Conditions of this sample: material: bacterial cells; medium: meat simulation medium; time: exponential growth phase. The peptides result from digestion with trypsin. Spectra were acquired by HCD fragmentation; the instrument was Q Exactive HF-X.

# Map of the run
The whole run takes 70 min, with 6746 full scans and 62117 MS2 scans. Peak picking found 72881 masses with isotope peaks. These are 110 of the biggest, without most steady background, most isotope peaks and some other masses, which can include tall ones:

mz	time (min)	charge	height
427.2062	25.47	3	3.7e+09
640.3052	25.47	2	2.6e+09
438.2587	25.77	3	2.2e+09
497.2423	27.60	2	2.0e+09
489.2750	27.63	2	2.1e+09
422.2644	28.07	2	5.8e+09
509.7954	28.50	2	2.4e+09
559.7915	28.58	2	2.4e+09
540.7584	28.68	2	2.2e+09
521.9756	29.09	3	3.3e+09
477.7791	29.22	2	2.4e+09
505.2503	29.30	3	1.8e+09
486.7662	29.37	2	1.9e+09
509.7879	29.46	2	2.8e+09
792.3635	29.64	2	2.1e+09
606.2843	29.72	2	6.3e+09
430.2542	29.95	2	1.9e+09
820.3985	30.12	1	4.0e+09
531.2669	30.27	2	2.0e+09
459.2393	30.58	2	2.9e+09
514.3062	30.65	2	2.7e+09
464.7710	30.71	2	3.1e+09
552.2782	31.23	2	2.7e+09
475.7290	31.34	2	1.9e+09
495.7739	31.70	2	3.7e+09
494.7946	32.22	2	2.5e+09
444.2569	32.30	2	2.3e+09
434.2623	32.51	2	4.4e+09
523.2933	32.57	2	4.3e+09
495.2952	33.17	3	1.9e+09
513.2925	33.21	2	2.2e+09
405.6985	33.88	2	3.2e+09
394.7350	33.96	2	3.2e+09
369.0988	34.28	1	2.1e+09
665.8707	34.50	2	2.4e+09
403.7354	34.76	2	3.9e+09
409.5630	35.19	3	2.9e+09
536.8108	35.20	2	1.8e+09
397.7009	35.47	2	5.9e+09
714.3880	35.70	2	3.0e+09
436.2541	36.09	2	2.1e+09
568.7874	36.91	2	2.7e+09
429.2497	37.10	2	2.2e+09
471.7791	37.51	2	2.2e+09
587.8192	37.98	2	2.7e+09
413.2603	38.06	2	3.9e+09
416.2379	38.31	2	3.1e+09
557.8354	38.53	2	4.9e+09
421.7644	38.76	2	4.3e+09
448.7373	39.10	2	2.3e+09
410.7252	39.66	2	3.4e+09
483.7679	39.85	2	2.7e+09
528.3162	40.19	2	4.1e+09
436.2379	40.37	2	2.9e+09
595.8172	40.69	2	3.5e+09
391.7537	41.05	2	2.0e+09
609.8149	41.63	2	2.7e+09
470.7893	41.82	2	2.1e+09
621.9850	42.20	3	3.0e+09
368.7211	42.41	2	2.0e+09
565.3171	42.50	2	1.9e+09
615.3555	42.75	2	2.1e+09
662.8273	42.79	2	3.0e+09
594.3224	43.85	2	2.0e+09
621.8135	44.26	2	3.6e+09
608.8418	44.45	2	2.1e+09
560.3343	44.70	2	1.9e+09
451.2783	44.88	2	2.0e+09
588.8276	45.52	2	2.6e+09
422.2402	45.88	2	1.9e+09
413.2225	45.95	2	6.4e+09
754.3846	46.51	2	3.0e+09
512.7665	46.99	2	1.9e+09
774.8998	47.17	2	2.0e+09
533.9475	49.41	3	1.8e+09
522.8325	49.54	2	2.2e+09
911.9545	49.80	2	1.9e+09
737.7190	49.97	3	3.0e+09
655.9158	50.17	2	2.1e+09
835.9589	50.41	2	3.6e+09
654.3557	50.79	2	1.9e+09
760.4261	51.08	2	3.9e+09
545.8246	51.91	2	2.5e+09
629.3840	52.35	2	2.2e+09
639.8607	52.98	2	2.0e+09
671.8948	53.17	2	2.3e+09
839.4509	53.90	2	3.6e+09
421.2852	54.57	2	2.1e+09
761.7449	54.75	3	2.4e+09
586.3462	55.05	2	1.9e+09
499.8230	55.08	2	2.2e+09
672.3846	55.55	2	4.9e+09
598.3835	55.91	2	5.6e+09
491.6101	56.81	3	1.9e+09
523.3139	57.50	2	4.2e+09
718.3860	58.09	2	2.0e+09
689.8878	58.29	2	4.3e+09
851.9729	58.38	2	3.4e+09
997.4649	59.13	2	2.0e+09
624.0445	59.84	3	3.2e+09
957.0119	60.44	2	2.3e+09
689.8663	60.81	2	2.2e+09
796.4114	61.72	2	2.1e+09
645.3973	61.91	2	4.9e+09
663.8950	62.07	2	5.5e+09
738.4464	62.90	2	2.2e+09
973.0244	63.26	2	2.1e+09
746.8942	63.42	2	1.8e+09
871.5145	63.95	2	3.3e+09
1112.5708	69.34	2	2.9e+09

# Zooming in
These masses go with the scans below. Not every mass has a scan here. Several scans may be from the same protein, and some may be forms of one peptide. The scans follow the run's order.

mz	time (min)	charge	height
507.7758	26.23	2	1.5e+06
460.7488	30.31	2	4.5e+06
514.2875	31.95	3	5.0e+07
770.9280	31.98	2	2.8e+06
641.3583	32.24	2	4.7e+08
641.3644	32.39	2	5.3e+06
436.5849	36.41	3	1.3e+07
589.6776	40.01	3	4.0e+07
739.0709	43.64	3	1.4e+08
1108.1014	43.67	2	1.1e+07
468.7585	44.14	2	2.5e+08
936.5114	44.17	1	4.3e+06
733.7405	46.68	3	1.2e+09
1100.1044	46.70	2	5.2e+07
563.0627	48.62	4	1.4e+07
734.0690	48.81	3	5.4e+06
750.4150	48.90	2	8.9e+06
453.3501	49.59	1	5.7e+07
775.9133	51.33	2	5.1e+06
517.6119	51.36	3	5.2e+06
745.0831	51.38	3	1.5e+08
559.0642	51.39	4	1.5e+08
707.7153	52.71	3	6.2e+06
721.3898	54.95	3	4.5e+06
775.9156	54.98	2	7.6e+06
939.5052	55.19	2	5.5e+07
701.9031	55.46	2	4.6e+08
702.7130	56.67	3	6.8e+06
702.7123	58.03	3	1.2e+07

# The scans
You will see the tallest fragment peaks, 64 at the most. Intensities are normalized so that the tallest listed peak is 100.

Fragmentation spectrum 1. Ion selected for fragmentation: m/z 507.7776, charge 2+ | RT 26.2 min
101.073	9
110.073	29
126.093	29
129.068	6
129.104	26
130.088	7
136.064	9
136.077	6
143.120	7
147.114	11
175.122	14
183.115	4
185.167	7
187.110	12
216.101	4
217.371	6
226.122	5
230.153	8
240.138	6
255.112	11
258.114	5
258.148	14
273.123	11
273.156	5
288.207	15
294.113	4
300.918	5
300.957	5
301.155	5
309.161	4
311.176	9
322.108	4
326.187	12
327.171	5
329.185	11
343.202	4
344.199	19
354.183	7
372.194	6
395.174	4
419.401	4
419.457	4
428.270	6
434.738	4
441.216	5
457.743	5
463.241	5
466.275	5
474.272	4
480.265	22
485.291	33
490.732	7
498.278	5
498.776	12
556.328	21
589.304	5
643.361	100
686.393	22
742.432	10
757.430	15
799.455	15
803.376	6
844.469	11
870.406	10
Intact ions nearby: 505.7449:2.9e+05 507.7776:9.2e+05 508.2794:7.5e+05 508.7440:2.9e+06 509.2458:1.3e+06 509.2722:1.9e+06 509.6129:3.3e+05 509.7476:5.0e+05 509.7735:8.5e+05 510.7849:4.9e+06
Proposed sequence: AGSGVSAGGPVR
Confidence in the match: 99%
Protein: Small ribosomal subunit protein uS5 (rpsE, A0A2R7ZUI9)
Identified fragments:
643.361: y7
485.291: y5
556.328: y6
344.199: a5
799.455: y9
258.148: VSA internal
175.122: y1
498.776: precursor-H2O^2
273.123: b4
255.112: b4-H2O
742.432: y8
311.176: GGPV internal
101.073: a2
354.183: b5-H2O
129.068: b2
240.138: VSA-H2O internal
372.194: b5
428.270: y4
441.216: b6-H2O
301.155: GSGV internal
216.101: b3
434.738: y10-H2O^2

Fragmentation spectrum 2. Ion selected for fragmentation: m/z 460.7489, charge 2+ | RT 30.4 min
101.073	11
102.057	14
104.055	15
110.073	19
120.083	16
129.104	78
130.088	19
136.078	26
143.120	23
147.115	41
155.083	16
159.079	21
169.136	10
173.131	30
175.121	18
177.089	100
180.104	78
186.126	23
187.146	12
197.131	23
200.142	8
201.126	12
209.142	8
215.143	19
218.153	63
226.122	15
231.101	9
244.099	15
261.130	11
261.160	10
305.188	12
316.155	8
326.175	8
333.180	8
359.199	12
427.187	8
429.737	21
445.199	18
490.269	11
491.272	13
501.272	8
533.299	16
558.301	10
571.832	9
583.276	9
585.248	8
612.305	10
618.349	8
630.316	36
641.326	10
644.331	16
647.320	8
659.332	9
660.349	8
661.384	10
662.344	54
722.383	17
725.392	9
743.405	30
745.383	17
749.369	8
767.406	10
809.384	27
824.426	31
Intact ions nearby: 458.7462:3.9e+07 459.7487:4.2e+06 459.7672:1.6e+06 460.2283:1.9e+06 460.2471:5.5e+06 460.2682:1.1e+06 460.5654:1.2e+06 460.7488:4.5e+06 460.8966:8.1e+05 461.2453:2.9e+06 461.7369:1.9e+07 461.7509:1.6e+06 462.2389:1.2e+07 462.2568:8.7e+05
Proposed sequence: GKSVEEITG selected as M+1
Confidence in the match: 99%
Protein: Small ribosomal subunit protein uS5 (rpsE, A0A2R7ZUI9)
Identified fragments:
177.089: y2
630.316: b6
743.405: b7
186.126: b2
159.079: y2-H2O
102.057: E immonium
612.305: b6-H2O
725.392: b7-H2O
501.272: b5

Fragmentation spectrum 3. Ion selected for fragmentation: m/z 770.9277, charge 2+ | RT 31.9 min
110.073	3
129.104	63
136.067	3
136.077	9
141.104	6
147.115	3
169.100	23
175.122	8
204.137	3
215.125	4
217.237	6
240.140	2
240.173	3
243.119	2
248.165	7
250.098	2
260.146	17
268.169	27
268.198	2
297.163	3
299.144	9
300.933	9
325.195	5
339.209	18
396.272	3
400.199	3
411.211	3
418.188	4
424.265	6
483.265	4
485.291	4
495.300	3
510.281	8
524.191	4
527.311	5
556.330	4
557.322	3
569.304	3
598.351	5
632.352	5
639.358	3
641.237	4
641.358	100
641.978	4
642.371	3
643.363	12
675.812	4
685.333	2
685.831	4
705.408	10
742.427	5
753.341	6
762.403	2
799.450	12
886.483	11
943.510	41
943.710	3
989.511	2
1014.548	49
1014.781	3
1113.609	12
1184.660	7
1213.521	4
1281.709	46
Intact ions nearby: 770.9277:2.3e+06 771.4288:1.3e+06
Against scan 1, the neutral mass is about 526.30 Da heavier. The peaks in common include scan 1's y1, y5, y6, y7, y8 and y9.
Proposed sequence: MKPAVAGSGVSAGGPVR
Confidence in the match: 99%
Protein: Small ribosomal subunit protein uS5 (rpsE, A0A2R7ZUI9)
Identified fragments:
641.358: y15^2
1014.548: y12
1281.709: y15
943.510: y11
268.169: PAV internal
169.100: PA internal
339.209: PAVA internal
260.146: b2
643.363: y7
799.450: y9
1113.609: y13
886.483: y10
705.408: y16^2
175.122: y1
510.281: b5-NH3
1184.660: y14
141.104: PA-CO internal
742.427: y8
598.351: b6
632.352: y15-H2O^2
527.311: b5
556.330: y6
485.291: y5
483.265: PAVAGS internal
411.211: b4-NH3
243.119: b2-NH3

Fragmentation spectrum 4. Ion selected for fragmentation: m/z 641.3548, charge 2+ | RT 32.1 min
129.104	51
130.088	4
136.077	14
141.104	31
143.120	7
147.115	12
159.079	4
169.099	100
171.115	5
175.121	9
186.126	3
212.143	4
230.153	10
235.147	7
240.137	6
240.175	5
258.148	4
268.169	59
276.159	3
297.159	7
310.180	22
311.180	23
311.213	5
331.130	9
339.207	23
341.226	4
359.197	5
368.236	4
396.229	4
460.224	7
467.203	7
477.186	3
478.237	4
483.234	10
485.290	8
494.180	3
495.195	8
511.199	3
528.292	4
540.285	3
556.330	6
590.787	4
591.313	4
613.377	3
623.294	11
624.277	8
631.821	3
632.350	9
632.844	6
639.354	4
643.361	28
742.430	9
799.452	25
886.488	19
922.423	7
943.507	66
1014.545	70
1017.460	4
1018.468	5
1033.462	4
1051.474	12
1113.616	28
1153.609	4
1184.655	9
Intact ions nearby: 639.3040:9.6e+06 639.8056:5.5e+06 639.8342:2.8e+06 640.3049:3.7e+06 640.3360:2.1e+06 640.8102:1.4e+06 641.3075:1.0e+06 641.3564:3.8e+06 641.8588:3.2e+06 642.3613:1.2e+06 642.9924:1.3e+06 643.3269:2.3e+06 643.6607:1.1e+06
Against scan 3, the neutral mass is about 259.15 Da lighter. The peaks in common include that scan's y7, y8, y9, y10, y11, y12, y13 and y14. Shifted by that mass: scan 3's b5 to 268.169 (b3 here), b6 to 339.207 (b4 here).
Proposed sequence: PAVAGSGVSAGGPVR
Confidence in the match: 99%
Protein: Small ribosomal subunit protein uS5 (rpsE, A0A2R7ZUI9)
Identified fragments:
169.099: b2
1014.545: y12
943.507: y11
268.169: b3
141.104: a2
1113.616: y13
643.361: y7
799.452: y9
339.207: b4
886.488: y10
1184.655: y14
175.121: y1
742.430: y8
632.350: precursor-H2O^2
485.290: y5
143.120: AV-CO internal
556.330: y6
632.844: precursor-NH3^2
240.137: VSA-H2O internal
171.115: AV internal
311.213: a4
240.175: a3
368.236: a5
159.079: SA internal
639.354: b8
258.148: VSA internal
396.229: b5
540.285: b7

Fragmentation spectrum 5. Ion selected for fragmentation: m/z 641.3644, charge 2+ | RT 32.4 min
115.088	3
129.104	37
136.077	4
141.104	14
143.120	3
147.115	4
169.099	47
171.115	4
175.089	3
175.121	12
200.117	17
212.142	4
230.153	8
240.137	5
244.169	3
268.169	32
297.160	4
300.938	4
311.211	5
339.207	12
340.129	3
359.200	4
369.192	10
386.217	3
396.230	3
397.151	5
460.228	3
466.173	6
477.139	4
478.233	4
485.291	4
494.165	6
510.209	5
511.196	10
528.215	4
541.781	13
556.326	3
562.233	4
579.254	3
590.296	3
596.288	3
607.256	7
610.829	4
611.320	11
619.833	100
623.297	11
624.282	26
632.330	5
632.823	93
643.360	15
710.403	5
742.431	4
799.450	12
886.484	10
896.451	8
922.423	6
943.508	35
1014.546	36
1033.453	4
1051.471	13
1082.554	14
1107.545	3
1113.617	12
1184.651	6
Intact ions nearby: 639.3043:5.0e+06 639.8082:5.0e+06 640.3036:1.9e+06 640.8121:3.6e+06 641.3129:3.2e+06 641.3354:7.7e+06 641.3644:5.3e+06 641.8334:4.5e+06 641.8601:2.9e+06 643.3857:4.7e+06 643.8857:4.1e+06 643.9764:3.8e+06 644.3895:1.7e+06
The same precursor as scan 4 and at about the same time. Shared peaks include that scan's y7, y8, y9, y10, y11, y12, y13 and y14.
Proposed sequence: PAVAGSGVSAGGPVR
Confidence in the match: 90%
Protein: Small ribosomal subunit protein uS5 (rpsE, A0A2R7ZUI9)
Identified fragments:
169.099: b2
1014.546: y12
943.508: y11
268.169: b3
643.360: y7
141.104: a2
1113.617: y13
175.121: y1
799.450: y9
339.207: b4
886.484: y10
1184.651: y14
311.211: a4
485.291: y5
742.431: y8
556.326: y6
396.230: b5

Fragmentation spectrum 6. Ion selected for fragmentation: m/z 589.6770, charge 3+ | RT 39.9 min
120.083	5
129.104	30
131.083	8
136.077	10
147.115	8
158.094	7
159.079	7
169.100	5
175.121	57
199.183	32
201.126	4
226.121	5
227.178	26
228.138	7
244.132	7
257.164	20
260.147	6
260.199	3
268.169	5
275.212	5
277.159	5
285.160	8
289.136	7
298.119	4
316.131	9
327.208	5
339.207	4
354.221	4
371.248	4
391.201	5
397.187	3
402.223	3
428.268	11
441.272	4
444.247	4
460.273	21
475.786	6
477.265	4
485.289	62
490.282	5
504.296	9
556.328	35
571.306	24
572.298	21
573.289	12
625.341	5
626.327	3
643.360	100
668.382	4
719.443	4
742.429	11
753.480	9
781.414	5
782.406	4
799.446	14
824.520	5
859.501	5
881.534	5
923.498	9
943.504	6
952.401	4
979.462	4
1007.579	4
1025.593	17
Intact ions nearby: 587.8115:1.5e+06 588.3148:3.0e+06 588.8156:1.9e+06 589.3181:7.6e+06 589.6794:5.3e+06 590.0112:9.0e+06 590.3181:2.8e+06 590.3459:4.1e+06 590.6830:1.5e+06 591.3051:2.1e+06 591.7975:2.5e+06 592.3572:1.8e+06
Relative to scan 3, this peptide measures about 226.17 Da heavier. Shared peaks include that scan's y1, y5, y6, y7, y8, y9 and y11. Moved by the same mass: that scan's b5 to 753.480 (b7 here), b6 to 824.520 (b8 here).
Proposed sequence: ILMKPAVAGSGVSAGGPVR
Confidence in the match: 99%
Protein: Small ribosomal subunit protein uS5 (rpsE, A0A2R7ZUI9)
Identified fragments:
643.360: y7
485.289: y5
175.121: y1
556.328: y6
199.183: a2
227.178: b2
257.164: y2-NH3
1025.593: b11
799.446: y9
428.268: y4
742.429: y8
504.296: b11-H2O^2
753.480: b7
131.083: SA-CO internal
159.079: SA internal
158.094: y1-NH3
244.132: SGV internal
228.138: VAG internal
943.504: y11
475.786: b10-H2O^2
260.147: MK internal
226.121: SGV-H2O internal
881.534: b9
268.169: PAV internal
824.520: b8
169.100: PA internal
371.248: y3
441.272: b9^2
1007.579: b11-H2O
339.207: PAVA internal
354.221: y3-NH3
626.327: y7-NH3

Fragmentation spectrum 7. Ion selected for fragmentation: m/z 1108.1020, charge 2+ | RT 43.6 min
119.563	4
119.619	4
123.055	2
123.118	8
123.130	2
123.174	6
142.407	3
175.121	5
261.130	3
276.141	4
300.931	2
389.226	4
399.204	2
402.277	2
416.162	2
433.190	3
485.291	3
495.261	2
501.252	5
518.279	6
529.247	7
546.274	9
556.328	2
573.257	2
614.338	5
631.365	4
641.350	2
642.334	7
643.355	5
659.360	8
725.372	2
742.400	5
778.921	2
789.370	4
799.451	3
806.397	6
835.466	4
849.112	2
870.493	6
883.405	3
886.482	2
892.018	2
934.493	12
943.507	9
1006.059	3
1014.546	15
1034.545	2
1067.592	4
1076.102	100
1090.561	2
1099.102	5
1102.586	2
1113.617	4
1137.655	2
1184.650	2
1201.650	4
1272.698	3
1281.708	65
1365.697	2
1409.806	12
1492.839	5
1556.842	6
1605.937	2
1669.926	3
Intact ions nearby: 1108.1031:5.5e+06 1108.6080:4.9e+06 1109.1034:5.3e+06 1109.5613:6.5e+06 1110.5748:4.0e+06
Against scan 6, the neutral mass is about 448.18 Da heavier. Shared peaks include that scan's y1, y5, y6, y7, y9 and y11. Moved by the same mass: scan 6's b7 to 1201.650 (b12 here), b8 to 1272.698 (b13 here).
Proposed sequence: FGGGNILM[+15.9949]KPAVAGSGVSAGGPVR
Confidence in the match: 99%
Protein: Small ribosomal subunit protein uS5 (rpsE, A0A2R7ZUI9)
Identified fragments:
1076.102: precursor-CH4SO^2
1281.708: y15
1014.546: y12
934.493: b9
1409.806: y16
546.274: b6
943.507: y11
659.360: b7
529.247: b6-NH3
642.334: b7-NH3
806.397: b8
518.279: a6
1556.842: y17
870.493: b9-CH4SO
175.121: y1
742.400: b8-CH4SO
1099.102: precursor-H2O^2
643.355: y7
1492.839: y17-CH4SO
789.370: b8-NH3
631.365: a7
389.226: LM[+15.9949]K internal
1113.617: y13
276.141: M[+15.9949]K internal
835.466: y18^2
1201.650: b12
1669.926: y18
1006.059: y22^2
261.130: LM[+15.9949] internal
485.291: y5
433.190: b5
799.451: y9
1272.698: b13
416.162: b5-NH3
1184.650: y14
892.018: y19^2
1605.937: y18-CH4SO
778.921: y17^2
556.328: y6
886.482: y10
1102.586: b11
1137.655: b12-CH4SO

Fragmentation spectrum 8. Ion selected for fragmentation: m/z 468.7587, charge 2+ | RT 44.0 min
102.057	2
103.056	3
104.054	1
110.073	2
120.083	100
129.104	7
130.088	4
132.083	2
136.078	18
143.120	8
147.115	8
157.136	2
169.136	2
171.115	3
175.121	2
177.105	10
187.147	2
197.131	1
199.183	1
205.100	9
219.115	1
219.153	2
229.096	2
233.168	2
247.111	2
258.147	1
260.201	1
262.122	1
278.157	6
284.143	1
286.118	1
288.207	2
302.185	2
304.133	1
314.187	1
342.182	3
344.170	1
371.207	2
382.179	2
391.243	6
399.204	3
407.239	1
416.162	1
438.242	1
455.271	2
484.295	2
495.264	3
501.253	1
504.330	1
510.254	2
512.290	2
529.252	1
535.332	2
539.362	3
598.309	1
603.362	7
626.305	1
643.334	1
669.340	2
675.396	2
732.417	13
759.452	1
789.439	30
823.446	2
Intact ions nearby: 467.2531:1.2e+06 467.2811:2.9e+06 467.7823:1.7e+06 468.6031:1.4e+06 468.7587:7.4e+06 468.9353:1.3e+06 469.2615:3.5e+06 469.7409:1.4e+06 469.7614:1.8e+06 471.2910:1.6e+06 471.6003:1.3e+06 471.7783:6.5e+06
Proposed sequence: FGGGNILMK
Confidence in the match: 99%
Protein: Small ribosomal subunit protein uS5 (rpsE, A0A2R7ZUI9)
Identified fragments:
120.083: F immonium
789.439: y8
732.417: y7
177.105: a2
205.100: b2
147.115: y1
129.104: y1-H2O
391.243: y3
278.157: y2
130.088: y1-NH3
342.182: GGNI internal
675.396: y6
229.096: GGN internal
504.330: y4
262.122: b3
104.054: M immonium
286.118: GGGN internal
529.252: b6-NH3
416.162: b5-NH3

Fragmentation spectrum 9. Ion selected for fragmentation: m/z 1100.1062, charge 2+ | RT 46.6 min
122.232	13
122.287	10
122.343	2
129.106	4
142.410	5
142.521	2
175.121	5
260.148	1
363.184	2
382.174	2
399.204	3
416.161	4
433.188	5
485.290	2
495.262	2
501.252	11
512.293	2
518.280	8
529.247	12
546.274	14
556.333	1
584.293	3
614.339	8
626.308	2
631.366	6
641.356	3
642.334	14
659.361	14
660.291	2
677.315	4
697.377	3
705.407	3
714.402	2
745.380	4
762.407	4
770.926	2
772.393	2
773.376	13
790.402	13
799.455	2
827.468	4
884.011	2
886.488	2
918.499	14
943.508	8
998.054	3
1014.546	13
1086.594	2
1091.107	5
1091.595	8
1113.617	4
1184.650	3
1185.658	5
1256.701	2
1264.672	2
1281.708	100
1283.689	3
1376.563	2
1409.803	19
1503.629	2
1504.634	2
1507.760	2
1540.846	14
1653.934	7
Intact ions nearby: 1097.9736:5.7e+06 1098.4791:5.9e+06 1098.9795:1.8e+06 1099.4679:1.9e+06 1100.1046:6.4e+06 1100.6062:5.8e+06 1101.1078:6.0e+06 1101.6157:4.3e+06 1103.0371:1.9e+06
Against scan 7, this peptide measures about 15.99 Da lighter. Recurring here: that scan's y9, y10, y11, y12, y13, y14, y15 and y16. Shifted by that mass: that scan's b8 to 790.402, b9 to 918.499, b11 to 1086.594, b12 to 1185.658, b13 to 1256.701.
Proposed sequence: FGGGNILMKPAVAGSGVSAGGPVR
Confidence in the match: 99%
Protein: Small ribosomal subunit protein uS5 (rpsE, A0A2R7ZUI9)
Identified fragments:
1281.708: y15
1409.803: y16
546.274: b6
1540.846: y17
918.499: b9
642.334: b7-NH3
659.361: b7
1014.546: y12
790.402: b8
773.376: b8-NH3
529.247: b6-NH3
1091.595: precursor-NH3^2
518.280: a6
943.508: y11
1653.934: y18
631.366: a7
433.188: b5
175.121: y1
1091.107: precursor-H2O^2
1185.658: b12
1113.617: y13
827.468: y18^2
762.407: y17-NH3^2
416.161: b5-NH3
705.407: y16^2
1184.650: y14
641.356: y15^2
998.054: y22^2
1256.701: b13
772.393: b8-H2O
485.290: y5
884.011: y19^2
1086.594: b11
799.455: y9
1264.672: y15-NH3
770.926: y17^2
886.488: y10
260.148: MK internal
556.333: y6

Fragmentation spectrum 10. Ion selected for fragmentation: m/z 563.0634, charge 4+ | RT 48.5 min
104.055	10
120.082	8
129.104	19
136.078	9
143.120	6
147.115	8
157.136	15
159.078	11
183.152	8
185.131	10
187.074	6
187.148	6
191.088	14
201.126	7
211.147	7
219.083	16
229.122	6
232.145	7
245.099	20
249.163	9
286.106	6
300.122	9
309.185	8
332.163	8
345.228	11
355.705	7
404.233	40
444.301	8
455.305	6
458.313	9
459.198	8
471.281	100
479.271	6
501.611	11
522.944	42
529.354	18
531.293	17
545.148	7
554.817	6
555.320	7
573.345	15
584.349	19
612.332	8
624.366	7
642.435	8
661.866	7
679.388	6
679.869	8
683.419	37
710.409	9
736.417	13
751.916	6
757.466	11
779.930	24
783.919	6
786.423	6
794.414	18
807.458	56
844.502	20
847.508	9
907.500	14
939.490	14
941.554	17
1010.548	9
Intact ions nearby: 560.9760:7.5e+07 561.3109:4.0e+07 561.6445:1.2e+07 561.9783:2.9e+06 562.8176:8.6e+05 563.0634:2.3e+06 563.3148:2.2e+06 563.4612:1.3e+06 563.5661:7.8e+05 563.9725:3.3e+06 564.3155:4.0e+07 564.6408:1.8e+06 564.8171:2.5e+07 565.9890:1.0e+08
Proposed sequence: KNLVEVPM[+15.9949]VDSTIPHEVIGR
Confidence in the match: 99%
Protein: Small ribosomal subunit protein uS5 (rpsE, A0A2R7ZUI9)
Identified fragments:
807.458: y7
522.944: y14^3
404.233: y7^2
683.419: b6
584.349: b5
573.345: y5
345.228: y3
104.055: M immonium
710.409: y6
444.301: y4
459.198: PM[+15.9949]VD internal
612.332: y11^2
355.705: y6^2
661.866: y12^2
555.320: y10^2 isotope
232.145: y2
751.916: y14-CH4SO^2
783.919: y14^2
554.817: y10^2
455.305: b4
479.271: HEVI internal

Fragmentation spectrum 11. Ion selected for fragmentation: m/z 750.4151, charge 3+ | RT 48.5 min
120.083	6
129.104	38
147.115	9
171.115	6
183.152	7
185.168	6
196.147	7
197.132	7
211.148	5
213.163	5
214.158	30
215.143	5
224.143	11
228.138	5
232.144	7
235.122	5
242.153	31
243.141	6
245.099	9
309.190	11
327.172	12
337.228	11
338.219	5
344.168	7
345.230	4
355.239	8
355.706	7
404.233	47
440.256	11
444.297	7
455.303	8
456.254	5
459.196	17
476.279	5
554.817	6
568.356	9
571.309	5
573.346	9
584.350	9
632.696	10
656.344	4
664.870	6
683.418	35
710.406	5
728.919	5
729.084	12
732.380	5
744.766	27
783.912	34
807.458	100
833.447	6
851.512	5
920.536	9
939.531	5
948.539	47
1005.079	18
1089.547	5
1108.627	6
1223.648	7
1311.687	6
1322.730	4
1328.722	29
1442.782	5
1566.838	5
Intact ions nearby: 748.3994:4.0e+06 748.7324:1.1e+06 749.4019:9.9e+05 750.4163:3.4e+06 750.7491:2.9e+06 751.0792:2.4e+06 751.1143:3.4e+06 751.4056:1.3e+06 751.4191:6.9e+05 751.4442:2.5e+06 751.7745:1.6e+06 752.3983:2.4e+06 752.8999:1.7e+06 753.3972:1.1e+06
Same neutral mass as scan 10, in a different charge state and at about the same time. Recurring here: that scan's y4, y5, y6, y6^2, y7, y7^2, y10^2 and y14^2.
Proposed sequence: KNLVEVPM[+15.9949]VDSTIPHEVIGR
Confidence in the match: 99%
Protein: Small ribosomal subunit protein uS5 (rpsE, A0A2R7ZUI9)
Identified fragments:
807.458: y7
404.233: y7^2
683.418: b6
783.912: y14^2
459.196: PM[+15.9949]VD internal
729.084: precursor-CH4SO^3
584.350: b5
245.099: PM[+15.9949] internal
573.346: y5
920.536: y8
455.303: b4
197.132: VP internal
355.706: y6^2
444.297: y4
232.144: y2
183.152: IP-CO internal
1223.648: y11
344.168: VPM[+15.9949] internal
171.115: IG internal
1108.627: y10
1311.687: b12-H2O
833.447: y15^2
554.817: y10^2
185.168: LV-CO internal
215.143: TI internal
228.138: NL internal
571.309: b10^2
235.122: PH internal
338.219: b3-H2O
1442.782: b13
710.406: y6
213.163: LV internal
211.148: IP internal
456.254: NLVE internal
345.230: y3
1322.730: y12
656.344: b12-H2O^2

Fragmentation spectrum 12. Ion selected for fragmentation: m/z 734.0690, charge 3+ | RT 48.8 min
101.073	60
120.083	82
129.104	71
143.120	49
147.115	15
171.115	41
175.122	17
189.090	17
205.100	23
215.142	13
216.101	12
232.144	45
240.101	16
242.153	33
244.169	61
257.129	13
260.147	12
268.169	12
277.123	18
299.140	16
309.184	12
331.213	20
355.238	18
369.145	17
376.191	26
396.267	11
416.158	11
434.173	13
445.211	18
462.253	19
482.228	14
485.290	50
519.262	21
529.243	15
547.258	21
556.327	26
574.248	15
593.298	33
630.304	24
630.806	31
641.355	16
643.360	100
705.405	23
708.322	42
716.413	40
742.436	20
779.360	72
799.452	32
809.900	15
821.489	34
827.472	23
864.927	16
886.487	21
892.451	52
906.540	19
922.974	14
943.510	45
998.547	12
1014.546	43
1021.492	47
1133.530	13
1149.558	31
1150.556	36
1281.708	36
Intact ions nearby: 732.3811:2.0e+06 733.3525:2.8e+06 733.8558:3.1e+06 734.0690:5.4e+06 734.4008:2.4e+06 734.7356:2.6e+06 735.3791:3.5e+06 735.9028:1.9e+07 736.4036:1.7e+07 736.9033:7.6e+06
Compared with scan 9, this peptide measures about 0.99 Da heavier. The peaks in common include that scan's y9, y10, y11, y12, y15, y15^2, y16^2 and y18^2. Shifted by that mass, divided by the ion's charge: scan 9's b5 to 434.173, b6 to 547.258, y22^2 to 998.547.
Proposed sequence: FGGGN[+0.9840]ILMKPAVAGSGVSAGGPVR
Confidence in the match: 95%
Protein: Small ribosomal subunit protein uS5 (rpsE, A0A2R7ZUI9)
Identified fragments:
643.360: y7
120.083: F immonium
485.290: y5
943.510: y11
1014.546: y12
1281.708: y15
242.153: AVA internal
799.452: y9
556.327: y6
205.100: b2
827.472: y18^2
705.405: y16^2
519.262: a6
547.258: b6
886.487: y10
742.436: y8
175.122: y1
641.355: y15^2
529.243: b6-H2O
434.173: b5
998.547: y22^2
268.169: PAV internal
216.101: AGS internal
396.267: KPAV internal
416.158: b5-H2O

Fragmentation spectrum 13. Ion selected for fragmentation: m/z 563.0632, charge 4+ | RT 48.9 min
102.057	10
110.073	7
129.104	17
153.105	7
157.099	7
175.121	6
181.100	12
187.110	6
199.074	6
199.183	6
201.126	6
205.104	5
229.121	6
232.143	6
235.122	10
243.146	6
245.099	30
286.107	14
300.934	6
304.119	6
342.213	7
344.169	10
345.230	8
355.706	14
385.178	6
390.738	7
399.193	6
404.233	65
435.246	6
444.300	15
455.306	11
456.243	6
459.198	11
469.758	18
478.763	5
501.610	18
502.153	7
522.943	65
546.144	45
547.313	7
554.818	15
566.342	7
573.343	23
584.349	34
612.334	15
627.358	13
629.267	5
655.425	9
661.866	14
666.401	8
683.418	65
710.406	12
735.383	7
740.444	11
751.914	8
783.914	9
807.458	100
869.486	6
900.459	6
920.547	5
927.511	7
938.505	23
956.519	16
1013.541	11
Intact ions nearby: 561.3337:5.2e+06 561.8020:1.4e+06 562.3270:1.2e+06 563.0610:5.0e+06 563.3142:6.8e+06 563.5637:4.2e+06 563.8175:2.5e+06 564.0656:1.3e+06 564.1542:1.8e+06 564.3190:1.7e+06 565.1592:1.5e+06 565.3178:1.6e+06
The same neutral mass as scan 11, at another charge and at about the same time. Shared peaks include scan 11's y5, y6, y6^2, y7, y7^2, y8, y10^2 and y14^2.
Proposed sequence: KNLVEVPM[+15.9949]VDSTIPHEVIGR
Confidence in the match: 99%
Protein: Small ribosomal subunit protein uS5 (rpsE, A0A2R7ZUI9)
Identified fragments:
807.458: y7
404.233: y7^2
522.943: y14^3
683.418: b6
584.349: b5
245.099: PM[+15.9949] internal
938.505: y17-H2O^2
573.343: y5
612.334: y11^2
444.300: y4
554.818: y10^2
661.866: y12^2
286.107: DST-H2O internal
355.706: y6^2
710.406: y6
459.198: PM[+15.9949]VD internal
455.306: b4
235.122: PH internal
344.169: VPM[+15.9949] internal
102.057: E immonium
655.425: a6
783.914: y14^2
345.230: y3
751.914: y14-CH4SO^2
390.738: b7^2
735.383: y13^2
342.213: b6^2
566.342: b5-H2O
927.511: b8
110.073: H immonium
243.146: b2
175.121: y1
304.119: DST internal
229.121: VE internal
232.143: y2
201.126: VE-CO internal
920.547: y8

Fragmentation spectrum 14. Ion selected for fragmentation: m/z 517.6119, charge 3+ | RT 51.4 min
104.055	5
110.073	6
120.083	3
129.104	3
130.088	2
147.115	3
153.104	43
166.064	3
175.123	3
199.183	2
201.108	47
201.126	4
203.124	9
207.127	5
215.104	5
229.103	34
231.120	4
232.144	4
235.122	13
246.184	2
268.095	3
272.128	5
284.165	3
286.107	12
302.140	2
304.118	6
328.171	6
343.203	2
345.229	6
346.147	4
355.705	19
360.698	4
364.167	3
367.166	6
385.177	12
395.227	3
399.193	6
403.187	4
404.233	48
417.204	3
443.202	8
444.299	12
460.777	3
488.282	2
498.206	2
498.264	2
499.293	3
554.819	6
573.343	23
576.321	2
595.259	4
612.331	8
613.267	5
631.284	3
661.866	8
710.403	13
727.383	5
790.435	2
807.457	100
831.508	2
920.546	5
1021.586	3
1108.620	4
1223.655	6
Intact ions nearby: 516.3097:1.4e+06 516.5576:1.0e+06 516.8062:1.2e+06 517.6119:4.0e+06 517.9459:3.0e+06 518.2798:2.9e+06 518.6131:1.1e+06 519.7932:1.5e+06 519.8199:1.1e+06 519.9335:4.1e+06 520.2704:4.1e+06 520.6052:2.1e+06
Against scan 11, the neutral mass is about 698.41 Da lighter. Shared peaks include that scan's y6, y6^2, y7, y7^2, y8, y10, y10^2 and y11.
Proposed sequence: PMVDSTIPHEVIGR
Confidence in the match: 99%
Protein: Small ribosomal subunit protein uS5 (rpsE, A0A2R7ZUI9)
Identified fragments:
807.457: y7
404.233: y7^2
201.108: a2
229.103: b2
573.343: y5
355.705: y6^2
710.403: y6
235.122: PH internal
444.299: y4
286.107: DST-H2O internal
203.124: MV-CO internal
661.866: y12^2
443.202: b4
612.331: y11^2
328.171: b3
1223.655: y11
554.819: y10^2
345.229: y3
110.073: H immonium
304.118: DST internal
215.104: VD internal
613.267: b6-H2O
920.546: y8
727.383: y13^2
104.055: M immonium
207.127: PH-CO internal
403.187: VDST internal
346.147: MVD internal
232.144: y2
231.120: MV internal
1108.620: y10
417.204: DSTI internal
395.227: y7-H2O^2
1021.586: y9
631.284: b6
175.123: y1
364.167: PHE internal
460.777: y8^2
790.435: y7-NH3
302.140: VDS internal
576.321: PHEVI internal

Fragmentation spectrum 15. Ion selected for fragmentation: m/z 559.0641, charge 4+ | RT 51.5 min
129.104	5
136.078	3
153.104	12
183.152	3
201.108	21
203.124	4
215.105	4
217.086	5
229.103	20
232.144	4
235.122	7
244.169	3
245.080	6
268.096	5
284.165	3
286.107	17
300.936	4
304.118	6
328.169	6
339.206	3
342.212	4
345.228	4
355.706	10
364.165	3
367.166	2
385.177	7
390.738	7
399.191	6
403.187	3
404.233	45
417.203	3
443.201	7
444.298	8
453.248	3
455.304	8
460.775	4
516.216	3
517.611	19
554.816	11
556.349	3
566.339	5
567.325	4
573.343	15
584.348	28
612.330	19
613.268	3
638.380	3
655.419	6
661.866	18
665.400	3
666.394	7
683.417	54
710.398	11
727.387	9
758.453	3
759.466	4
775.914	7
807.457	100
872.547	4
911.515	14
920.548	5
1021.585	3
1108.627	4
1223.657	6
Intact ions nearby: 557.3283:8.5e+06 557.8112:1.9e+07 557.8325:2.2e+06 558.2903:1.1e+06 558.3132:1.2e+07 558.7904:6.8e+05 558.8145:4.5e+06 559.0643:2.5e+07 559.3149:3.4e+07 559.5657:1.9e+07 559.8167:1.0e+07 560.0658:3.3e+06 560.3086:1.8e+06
Against scan 11, this peptide measures about 16.00 Da lighter. Recurring here: scan 11's y6, y6^2, y7, y7^2, y8, y10, y10^2 and y11. Shifted by that mass, divided by the ion's charge: scan 11's y14^2 to 775.914.
Proposed sequence: KNLVEVPMVDSTIPHEVIGR
Confidence in the match: 99%
Protein: Small ribosomal subunit protein uS5 (rpsE, A0A2R7ZUI9)
Identified fragments:
807.457: y7
683.417: b6
404.233: y7^2
584.348: b5
201.108: PM-CO internal
229.103: PM internal
612.330: y11^2
517.611: y14^3
661.866: y12^2
286.107: DST-H2O internal
573.343: y5
911.515: b8
554.816: y10^2
710.398: y6
355.706: y6^2
727.387: y13^2
455.304: b4
444.298: y4
390.738: b7^2
235.122: PH internal
443.201: PMVD internal
666.394: b6-NH3
775.914: y14^2
655.419: a6
304.118: DST internal
1223.657: y11
566.339: b5-H2O
920.548: y8
460.775: y8^2
215.105: VD internal
342.212: b6^2
345.228: y3
232.144: y2
567.325: b5-NH3
1108.627: y10
556.349: a5
284.165: b5-NH3^2
1021.585: y9
403.187: VDST internal
364.165: PHE internal
417.203: DSTI internal
339.206: b3-NH3

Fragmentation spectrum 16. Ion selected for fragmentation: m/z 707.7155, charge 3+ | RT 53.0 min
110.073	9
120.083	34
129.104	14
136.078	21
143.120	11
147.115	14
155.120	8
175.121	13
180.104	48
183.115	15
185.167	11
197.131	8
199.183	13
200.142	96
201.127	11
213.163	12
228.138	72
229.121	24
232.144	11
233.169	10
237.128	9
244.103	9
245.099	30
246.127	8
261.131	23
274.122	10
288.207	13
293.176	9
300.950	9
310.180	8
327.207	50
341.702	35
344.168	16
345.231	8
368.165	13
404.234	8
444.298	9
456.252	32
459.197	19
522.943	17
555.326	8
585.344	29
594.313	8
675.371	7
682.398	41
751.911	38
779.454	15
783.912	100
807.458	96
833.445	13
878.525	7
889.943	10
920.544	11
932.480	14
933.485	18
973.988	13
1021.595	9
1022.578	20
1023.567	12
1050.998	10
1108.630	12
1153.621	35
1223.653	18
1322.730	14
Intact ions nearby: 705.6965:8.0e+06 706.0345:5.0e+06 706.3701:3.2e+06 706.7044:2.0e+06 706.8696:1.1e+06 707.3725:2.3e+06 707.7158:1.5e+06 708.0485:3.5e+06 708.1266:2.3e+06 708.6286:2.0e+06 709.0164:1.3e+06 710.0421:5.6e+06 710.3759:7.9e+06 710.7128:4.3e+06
Relative to scan 11, this peptide measures about 128.10 Da lighter. The peaks in common include that scan's y7, y7^2, y8, y10, y11, y12, y14^2 and y15^2. Shifted by that mass: that scan's b4 to 327.207 (b3 here), b5 to 456.252 (b4 here), b6 to 555.326 (b5 here).
Proposed sequence: NLVEVPM[+15.9949]VDSTIPHEVIGR
Confidence in the match: 99%
Protein: Small ribosomal subunit protein uS5 (rpsE, A0A2R7ZUI9)
Identified fragments:
783.912: y14^2
200.142: a2
807.458: y7
228.138: b2
327.207: b3
751.911: y14-CH4SO^2
456.252: b4
245.099: PM[+15.9949] internal
229.121: VE internal
459.197: PM[+15.9949]VD internal
1223.653: y11
344.168: VPM[+15.9949] internal
1322.730: y12
175.121: y1
833.445: y15^2
1108.630: y10
213.163: LV internal
185.167: LV-CO internal
201.127: VE-CO internal
920.544: y8
232.144: y2
444.298: y4
110.073: H immonium
1021.595: y9
345.231: y3
310.180: b3-NH3
555.326: b5
404.234: y7^2
197.131: VP internal

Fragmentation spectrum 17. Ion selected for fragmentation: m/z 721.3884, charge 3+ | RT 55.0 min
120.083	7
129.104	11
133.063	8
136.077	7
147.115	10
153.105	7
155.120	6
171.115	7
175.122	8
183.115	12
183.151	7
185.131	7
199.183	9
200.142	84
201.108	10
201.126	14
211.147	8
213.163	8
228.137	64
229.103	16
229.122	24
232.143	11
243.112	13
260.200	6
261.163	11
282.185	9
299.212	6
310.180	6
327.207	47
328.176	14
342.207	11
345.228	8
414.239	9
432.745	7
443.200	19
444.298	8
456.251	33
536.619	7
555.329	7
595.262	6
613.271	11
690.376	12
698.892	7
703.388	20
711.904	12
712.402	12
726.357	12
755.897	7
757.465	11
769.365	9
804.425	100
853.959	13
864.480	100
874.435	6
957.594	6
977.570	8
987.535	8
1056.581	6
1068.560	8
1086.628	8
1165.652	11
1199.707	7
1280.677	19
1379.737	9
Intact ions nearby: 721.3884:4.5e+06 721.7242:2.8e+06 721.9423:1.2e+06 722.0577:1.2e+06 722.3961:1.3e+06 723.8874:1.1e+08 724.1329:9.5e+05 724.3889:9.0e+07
Compared with scan 16, the neutral mass is about 41.02 Da heavier. Recurring here: that scan's b2, b3, b4, y1, y2, y3 and y4. Moved by the same mass, divided by the ion's charge: scan 16's y14^2 to 804.425, y15^2 to 853.959.
Proposed sequence: NLVEVPMVDSTIPH[+57.0215]EVIGR
Confidence in the match: 65%
Other possibilities: NLVEVPMVDSTIPHE[+57.0215]VIGR - 5%; something else - 30%
These differ only in where the modification sits.
Protein: Small ribosomal subunit protein uS5 (rpsE, A0A2R7ZUI9), if the peptide is right
Identified fragments, assuming the first:
864.480: y7
804.425: y14^2
200.142: a2
228.137: b2
327.207: b3
456.251: b4
229.122: VE internal
443.200: PMVD internal
1280.677: y11
229.103: PM internal
201.126: VE-CO internal
853.959: y15^2
690.376: y12^2
1165.652: y10
232.143: y2
342.207: LVE internal
201.108: PM-CO internal
1379.737: y12
977.570: y8
444.298: y4
213.163: LV internal
211.147: IP internal
345.228: y3
175.122: y1
432.745: y7^2
755.897: y13^2
183.151: IP-CO internal
171.115: IG internal
555.329: y5-H2O
299.212: a3
310.180: b3-NH3

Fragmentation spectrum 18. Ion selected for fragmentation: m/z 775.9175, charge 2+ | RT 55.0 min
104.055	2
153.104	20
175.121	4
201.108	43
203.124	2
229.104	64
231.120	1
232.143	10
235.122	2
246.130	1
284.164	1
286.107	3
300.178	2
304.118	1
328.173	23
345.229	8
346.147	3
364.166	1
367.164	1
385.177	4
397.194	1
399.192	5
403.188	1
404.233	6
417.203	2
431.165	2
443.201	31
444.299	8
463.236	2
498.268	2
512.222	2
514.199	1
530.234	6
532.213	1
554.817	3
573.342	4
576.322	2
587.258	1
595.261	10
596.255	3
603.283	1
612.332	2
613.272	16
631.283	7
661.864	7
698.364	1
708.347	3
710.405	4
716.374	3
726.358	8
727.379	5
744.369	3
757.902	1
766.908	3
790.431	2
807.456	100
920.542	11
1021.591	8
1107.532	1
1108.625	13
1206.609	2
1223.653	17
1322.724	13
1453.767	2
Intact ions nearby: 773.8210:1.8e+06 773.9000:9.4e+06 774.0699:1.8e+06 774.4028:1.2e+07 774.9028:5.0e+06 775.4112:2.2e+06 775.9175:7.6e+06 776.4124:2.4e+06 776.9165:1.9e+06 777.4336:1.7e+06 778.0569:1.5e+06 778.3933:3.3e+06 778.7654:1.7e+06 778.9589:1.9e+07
The same neutral mass as scan 14, at another charge, but 4 min later. The peaks in common include scan 14's y7^2, y8, y9, y10, y10^2, y11, y11^2 and y12^2.
Proposed sequence: PMVDSTIPHEVIGR
Confidence in the match: 99%
Protein: Small ribosomal subunit protein uS5 (rpsE, A0A2R7ZUI9)
Identified fragments:
807.456: y7
229.104: b2
201.108: a2
443.201: b4
328.173: b3
1223.653: y11
613.272: b6-H2O
1322.724: y12
1108.625: y10
920.542: y8
232.143: y2
444.299: y4
726.358: b7-H2O
1021.591: y9
345.229: y3
631.283: b6
661.864: y12^2
404.233: y7^2
530.234: b5
573.342: y5
710.405: y6
175.121: y1
744.369: b7
554.817: y10^2
286.107: DST-H2O internal
716.374: a7
346.147: MVD internal
766.908: precursor-H2O^2
512.222: b5-H2O
790.431: y7-NH3
300.178: a3
1453.767: y13
203.124: MV-CO internal
417.203: DSTI internal
612.332: y11^2
463.236: PHEV internal
235.122: PH internal
576.322: PHEVI internal
1206.609: b11
104.055: M immonium
304.118: DST internal
403.188: VDST internal
231.120: MV internal
1107.532: b10
364.166: PHE internal

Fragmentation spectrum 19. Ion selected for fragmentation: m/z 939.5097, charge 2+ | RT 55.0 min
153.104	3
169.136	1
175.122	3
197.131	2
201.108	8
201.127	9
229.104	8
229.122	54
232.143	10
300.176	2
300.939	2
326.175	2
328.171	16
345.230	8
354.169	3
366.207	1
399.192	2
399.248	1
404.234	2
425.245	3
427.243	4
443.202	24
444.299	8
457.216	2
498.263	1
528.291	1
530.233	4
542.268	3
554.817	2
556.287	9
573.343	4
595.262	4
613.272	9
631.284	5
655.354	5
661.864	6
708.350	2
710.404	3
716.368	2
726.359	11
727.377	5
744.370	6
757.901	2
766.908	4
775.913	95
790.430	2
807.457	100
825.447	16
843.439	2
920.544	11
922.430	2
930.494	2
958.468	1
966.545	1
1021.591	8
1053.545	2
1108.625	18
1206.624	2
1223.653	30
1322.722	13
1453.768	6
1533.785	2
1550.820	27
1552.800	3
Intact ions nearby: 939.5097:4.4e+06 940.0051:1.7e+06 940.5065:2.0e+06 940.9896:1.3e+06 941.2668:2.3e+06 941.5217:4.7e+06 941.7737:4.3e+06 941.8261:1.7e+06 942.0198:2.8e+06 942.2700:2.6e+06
Compared with scan 18, this peptide measures about 327.18 Da heavier. Recurring here: that scan's y8, y9, y10, y10^2, y11, y12, y12^2 and y13. Moved by the same mass, divided by the ion's charge: that scan's b2 to 556.287 (b5 here), b3 to 655.354 (b6 here), b6 to 958.468 (b9 here), b11 to 1533.785 (b14 here), y11^2 to 775.913 (y14^2 here).
Proposed sequence: VEVPMVDSTIPHEVIGR
Confidence in the match: 99%
Protein: Small ribosomal subunit protein uS5 (rpsE, A0A2R7ZUI9)
Identified fragments:
807.457: y7
775.913: y14^2
229.122: b2
1223.653: y11
1550.820: y14
443.202: PMVD internal
1108.625: y10
825.447: y15^2
328.171: VPM internal
1322.722: y12
920.544: y8
232.143: y2
556.287: b5
201.127: a2
1021.591: y9
229.104: PM internal
201.108: PM-CO internal
444.299: y4
345.230: y3
661.864: y12^2
1453.768: y13
655.354: b6
631.284: PMVDST internal
530.233: PMVDS internal
766.908: y14-H2O^2
573.343: y5
427.243: VPMV internal
710.404: y6
425.245: b4
175.122: y1
930.494: precursor-H2O^2
1053.545: b10-H2O
1206.624: y11-NH3
457.216: EVPM internal
554.817: y10^2
197.131: VP internal
326.175: EVP internal
790.430: y7-NH3
1533.785: b14
843.439: b16-H2O^2
169.136: VP-CO internal
958.468: b9
528.291: a5

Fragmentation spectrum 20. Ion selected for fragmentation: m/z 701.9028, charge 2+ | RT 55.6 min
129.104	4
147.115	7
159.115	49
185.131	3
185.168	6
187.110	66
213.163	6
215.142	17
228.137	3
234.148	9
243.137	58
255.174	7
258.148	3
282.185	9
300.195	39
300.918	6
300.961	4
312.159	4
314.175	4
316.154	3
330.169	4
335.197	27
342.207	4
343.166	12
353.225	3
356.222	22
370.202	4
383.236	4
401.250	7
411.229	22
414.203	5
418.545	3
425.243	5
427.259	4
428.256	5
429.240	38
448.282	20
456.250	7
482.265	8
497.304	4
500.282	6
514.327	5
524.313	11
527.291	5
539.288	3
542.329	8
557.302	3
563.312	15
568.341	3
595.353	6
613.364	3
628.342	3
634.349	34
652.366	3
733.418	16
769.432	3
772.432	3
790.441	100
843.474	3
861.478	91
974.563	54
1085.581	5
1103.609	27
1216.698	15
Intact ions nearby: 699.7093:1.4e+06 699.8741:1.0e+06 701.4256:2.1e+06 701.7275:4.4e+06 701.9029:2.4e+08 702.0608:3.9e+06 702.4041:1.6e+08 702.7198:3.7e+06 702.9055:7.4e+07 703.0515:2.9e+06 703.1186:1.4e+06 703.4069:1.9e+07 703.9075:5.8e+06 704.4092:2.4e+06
Proposed sequence: SVLELAGVADITSK
Confidence in the match: 99%
Protein: Small ribosomal subunit protein uS5 (rpsE, A0A2R7ZUI9)
Identified fragments:
790.441: y8
861.478: y9
187.110: b2
243.137: LE internal
974.563: y10
159.115: a2
300.195: b3
429.240: b4
634.349: y6
335.197: y3
1103.609: y11
411.229: b4-H2O
356.222: LEL internal
448.282: y4
215.142: IT internal
733.418: y7
1216.698: y12
563.312: y5
343.166: GVAD internal
524.313: b5-H2O
282.185: b3-H2O
234.148: y2
542.329: b5
147.115: y1
595.353: b6-H2O
213.163: VL internal
185.168: VL-CO internal
514.327: a5
129.104: y1-H2O
312.159: DIT-H2O internal
314.175: ELA internal
427.259: LELA internal
330.169: DIT internal
342.207: VLE internal
613.364: b6
228.137: AGV internal
185.131: LA internal
843.474: y9-H2O
772.432: y8-H2O

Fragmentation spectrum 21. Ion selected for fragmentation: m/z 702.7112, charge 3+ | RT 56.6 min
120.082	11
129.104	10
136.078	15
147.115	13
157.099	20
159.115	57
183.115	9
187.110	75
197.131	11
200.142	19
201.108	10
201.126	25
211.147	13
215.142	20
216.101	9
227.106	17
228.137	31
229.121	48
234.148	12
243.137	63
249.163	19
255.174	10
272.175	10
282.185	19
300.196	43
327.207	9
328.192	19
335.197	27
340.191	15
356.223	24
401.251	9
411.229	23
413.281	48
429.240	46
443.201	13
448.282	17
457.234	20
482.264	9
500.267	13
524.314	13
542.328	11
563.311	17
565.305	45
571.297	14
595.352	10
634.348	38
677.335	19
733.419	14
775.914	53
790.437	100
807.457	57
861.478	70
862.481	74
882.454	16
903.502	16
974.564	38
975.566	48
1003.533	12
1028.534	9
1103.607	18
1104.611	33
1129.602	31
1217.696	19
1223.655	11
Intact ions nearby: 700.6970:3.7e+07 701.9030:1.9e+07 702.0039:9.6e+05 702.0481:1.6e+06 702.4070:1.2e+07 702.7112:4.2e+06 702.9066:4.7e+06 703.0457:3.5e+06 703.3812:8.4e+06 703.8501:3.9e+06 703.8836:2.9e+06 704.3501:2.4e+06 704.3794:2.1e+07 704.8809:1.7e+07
Compared with scan 15, the neutral mass is about 127.12 Da lighter. Recurring here: that scan's y7, y11 and y14^2. Moved by the same mass: scan 15's b4 to 328.192 (b3 here), b5 to 457.234 (b4 here).
Proposed sequence: N[+0.9840]LVEVPMVDSTIPHEVIGR
Confidence in the match: 80%
Other possibilities: something else - 20%
Protein: Small ribosomal subunit protein uS5 (rpsE, A0A2R7ZUI9), if the peptide is right
Identified fragments:
790.437: y7-NH3
807.457: y7
775.914: y14^2
229.121: b2
429.240: a4
300.196: a3
201.126: a2
457.234: b4
328.192: b3
1223.655: y11

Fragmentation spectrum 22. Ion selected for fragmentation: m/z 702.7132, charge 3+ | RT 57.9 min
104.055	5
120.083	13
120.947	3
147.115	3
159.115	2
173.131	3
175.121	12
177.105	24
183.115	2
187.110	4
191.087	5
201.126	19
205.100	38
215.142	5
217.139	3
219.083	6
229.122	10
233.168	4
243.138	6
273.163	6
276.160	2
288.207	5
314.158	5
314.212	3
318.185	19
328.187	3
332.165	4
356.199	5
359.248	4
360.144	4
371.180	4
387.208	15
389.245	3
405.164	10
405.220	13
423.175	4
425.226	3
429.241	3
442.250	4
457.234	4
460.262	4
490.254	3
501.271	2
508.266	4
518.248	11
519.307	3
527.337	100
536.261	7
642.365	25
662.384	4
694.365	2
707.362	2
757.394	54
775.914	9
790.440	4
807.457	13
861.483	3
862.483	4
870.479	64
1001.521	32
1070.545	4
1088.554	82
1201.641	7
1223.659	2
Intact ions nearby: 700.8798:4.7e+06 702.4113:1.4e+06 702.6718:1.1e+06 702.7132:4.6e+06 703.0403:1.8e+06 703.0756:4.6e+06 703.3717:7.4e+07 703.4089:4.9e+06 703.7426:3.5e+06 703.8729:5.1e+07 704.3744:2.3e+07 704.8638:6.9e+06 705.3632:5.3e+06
Proposed sequence: N[+0.9840]LVEVPMVDSTIPHEVIGR
Confidence in the match: 50%
Other possibilities: something else - 50%
Protein: Small ribosomal subunit protein uS5 (rpsE, A0A2R7ZUI9), if the peptide is right
Identified fragments:
201.126: a2
807.457: y7
175.121: y1
229.122: b2
775.914: y14^2
104.055: M immonium
790.440: y7-NH3
457.234: b4
429.241: a4
328.187: b3
1223.659: y11

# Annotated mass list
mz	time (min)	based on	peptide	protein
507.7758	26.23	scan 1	AGSGVSAGGPVR	rpsE
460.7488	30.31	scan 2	GKSVEEITG selected as M+1	rpsE
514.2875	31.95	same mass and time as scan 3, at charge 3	MKPAVAGSGVSAGGPVR	rpsE
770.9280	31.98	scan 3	MKPAVAGSGVSAGGPVR	rpsE
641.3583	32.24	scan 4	PAVAGSGVSAGGPVR	rpsE
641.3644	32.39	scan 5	PAVAGSGVSAGGPVR	rpsE
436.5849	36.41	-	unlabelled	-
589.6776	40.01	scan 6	ILMKPAVAGSGVSAGGPVR	rpsE
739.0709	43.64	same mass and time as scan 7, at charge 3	FGGGNILM[+15.9949]KPAVAGSGVSAGGPVR	rpsE
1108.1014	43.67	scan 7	FGGGNILM[+15.9949]KPAVAGSGVSAGGPVR	rpsE
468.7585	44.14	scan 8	FGGGNILMK	rpsE
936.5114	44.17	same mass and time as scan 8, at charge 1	FGGGNILMK	rpsE
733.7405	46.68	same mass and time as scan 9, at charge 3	FGGGNILMKPAVAGSGVSAGGPVR	rpsE
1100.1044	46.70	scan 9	FGGGNILMKPAVAGSGVSAGGPVR	rpsE
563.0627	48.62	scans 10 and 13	KNLVEVPM[+15.9949]VDSTIPHEVIGR	rpsE
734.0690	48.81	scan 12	FGGGN[+0.9840]ILMKPAVAGSGVSAGGPVR	rpsE
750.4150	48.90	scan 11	KNLVEVPM[+15.9949]VDSTIPHEVIGR	rpsE
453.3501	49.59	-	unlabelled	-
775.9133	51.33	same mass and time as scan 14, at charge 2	PMVDSTIPHEVIGR	rpsE
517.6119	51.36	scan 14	PMVDSTIPHEVIGR	rpsE
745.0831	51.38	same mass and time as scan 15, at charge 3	KNLVEVPMVDSTIPHEVIGR	rpsE
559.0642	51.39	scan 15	KNLVEVPMVDSTIPHEVIGR	rpsE
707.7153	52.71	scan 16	NLVEVPM[+15.9949]VDSTIPHEVIGR	rpsE
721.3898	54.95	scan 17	NLVEVPMVDSTIPH[+57.0215]EVIGR (uncertain)	rpsE, if the peptide is right
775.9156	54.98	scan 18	PMVDSTIPHEVIGR	rpsE
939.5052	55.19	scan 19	VEVPMVDSTIPHEVIGR	rpsE
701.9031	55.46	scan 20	SVLELAGVADITSK	rpsE
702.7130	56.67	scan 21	N[+0.9840]LVEVPMVDSTIPHEVIGR (uncertain)	rpsE, if the peptide is right
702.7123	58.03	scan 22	N[+0.9840]LVEVPMVDSTIPHEVIGR (only a guess)	rpsE, if the peptide is right

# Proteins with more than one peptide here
- Scans 1, 2, 3, 4, 5, 6, 7, 8, 9, 10, 11, 12, 13, 14, 15, 16, 18, 19 and 20: 12 peptides of Small ribosomal subunit protein uS5 (rpsE, A0A2R7ZUI9). These scans cover residues 69-126 and 158-166 of its 166 residues. Scans 17, 21 and 22 may belong here too.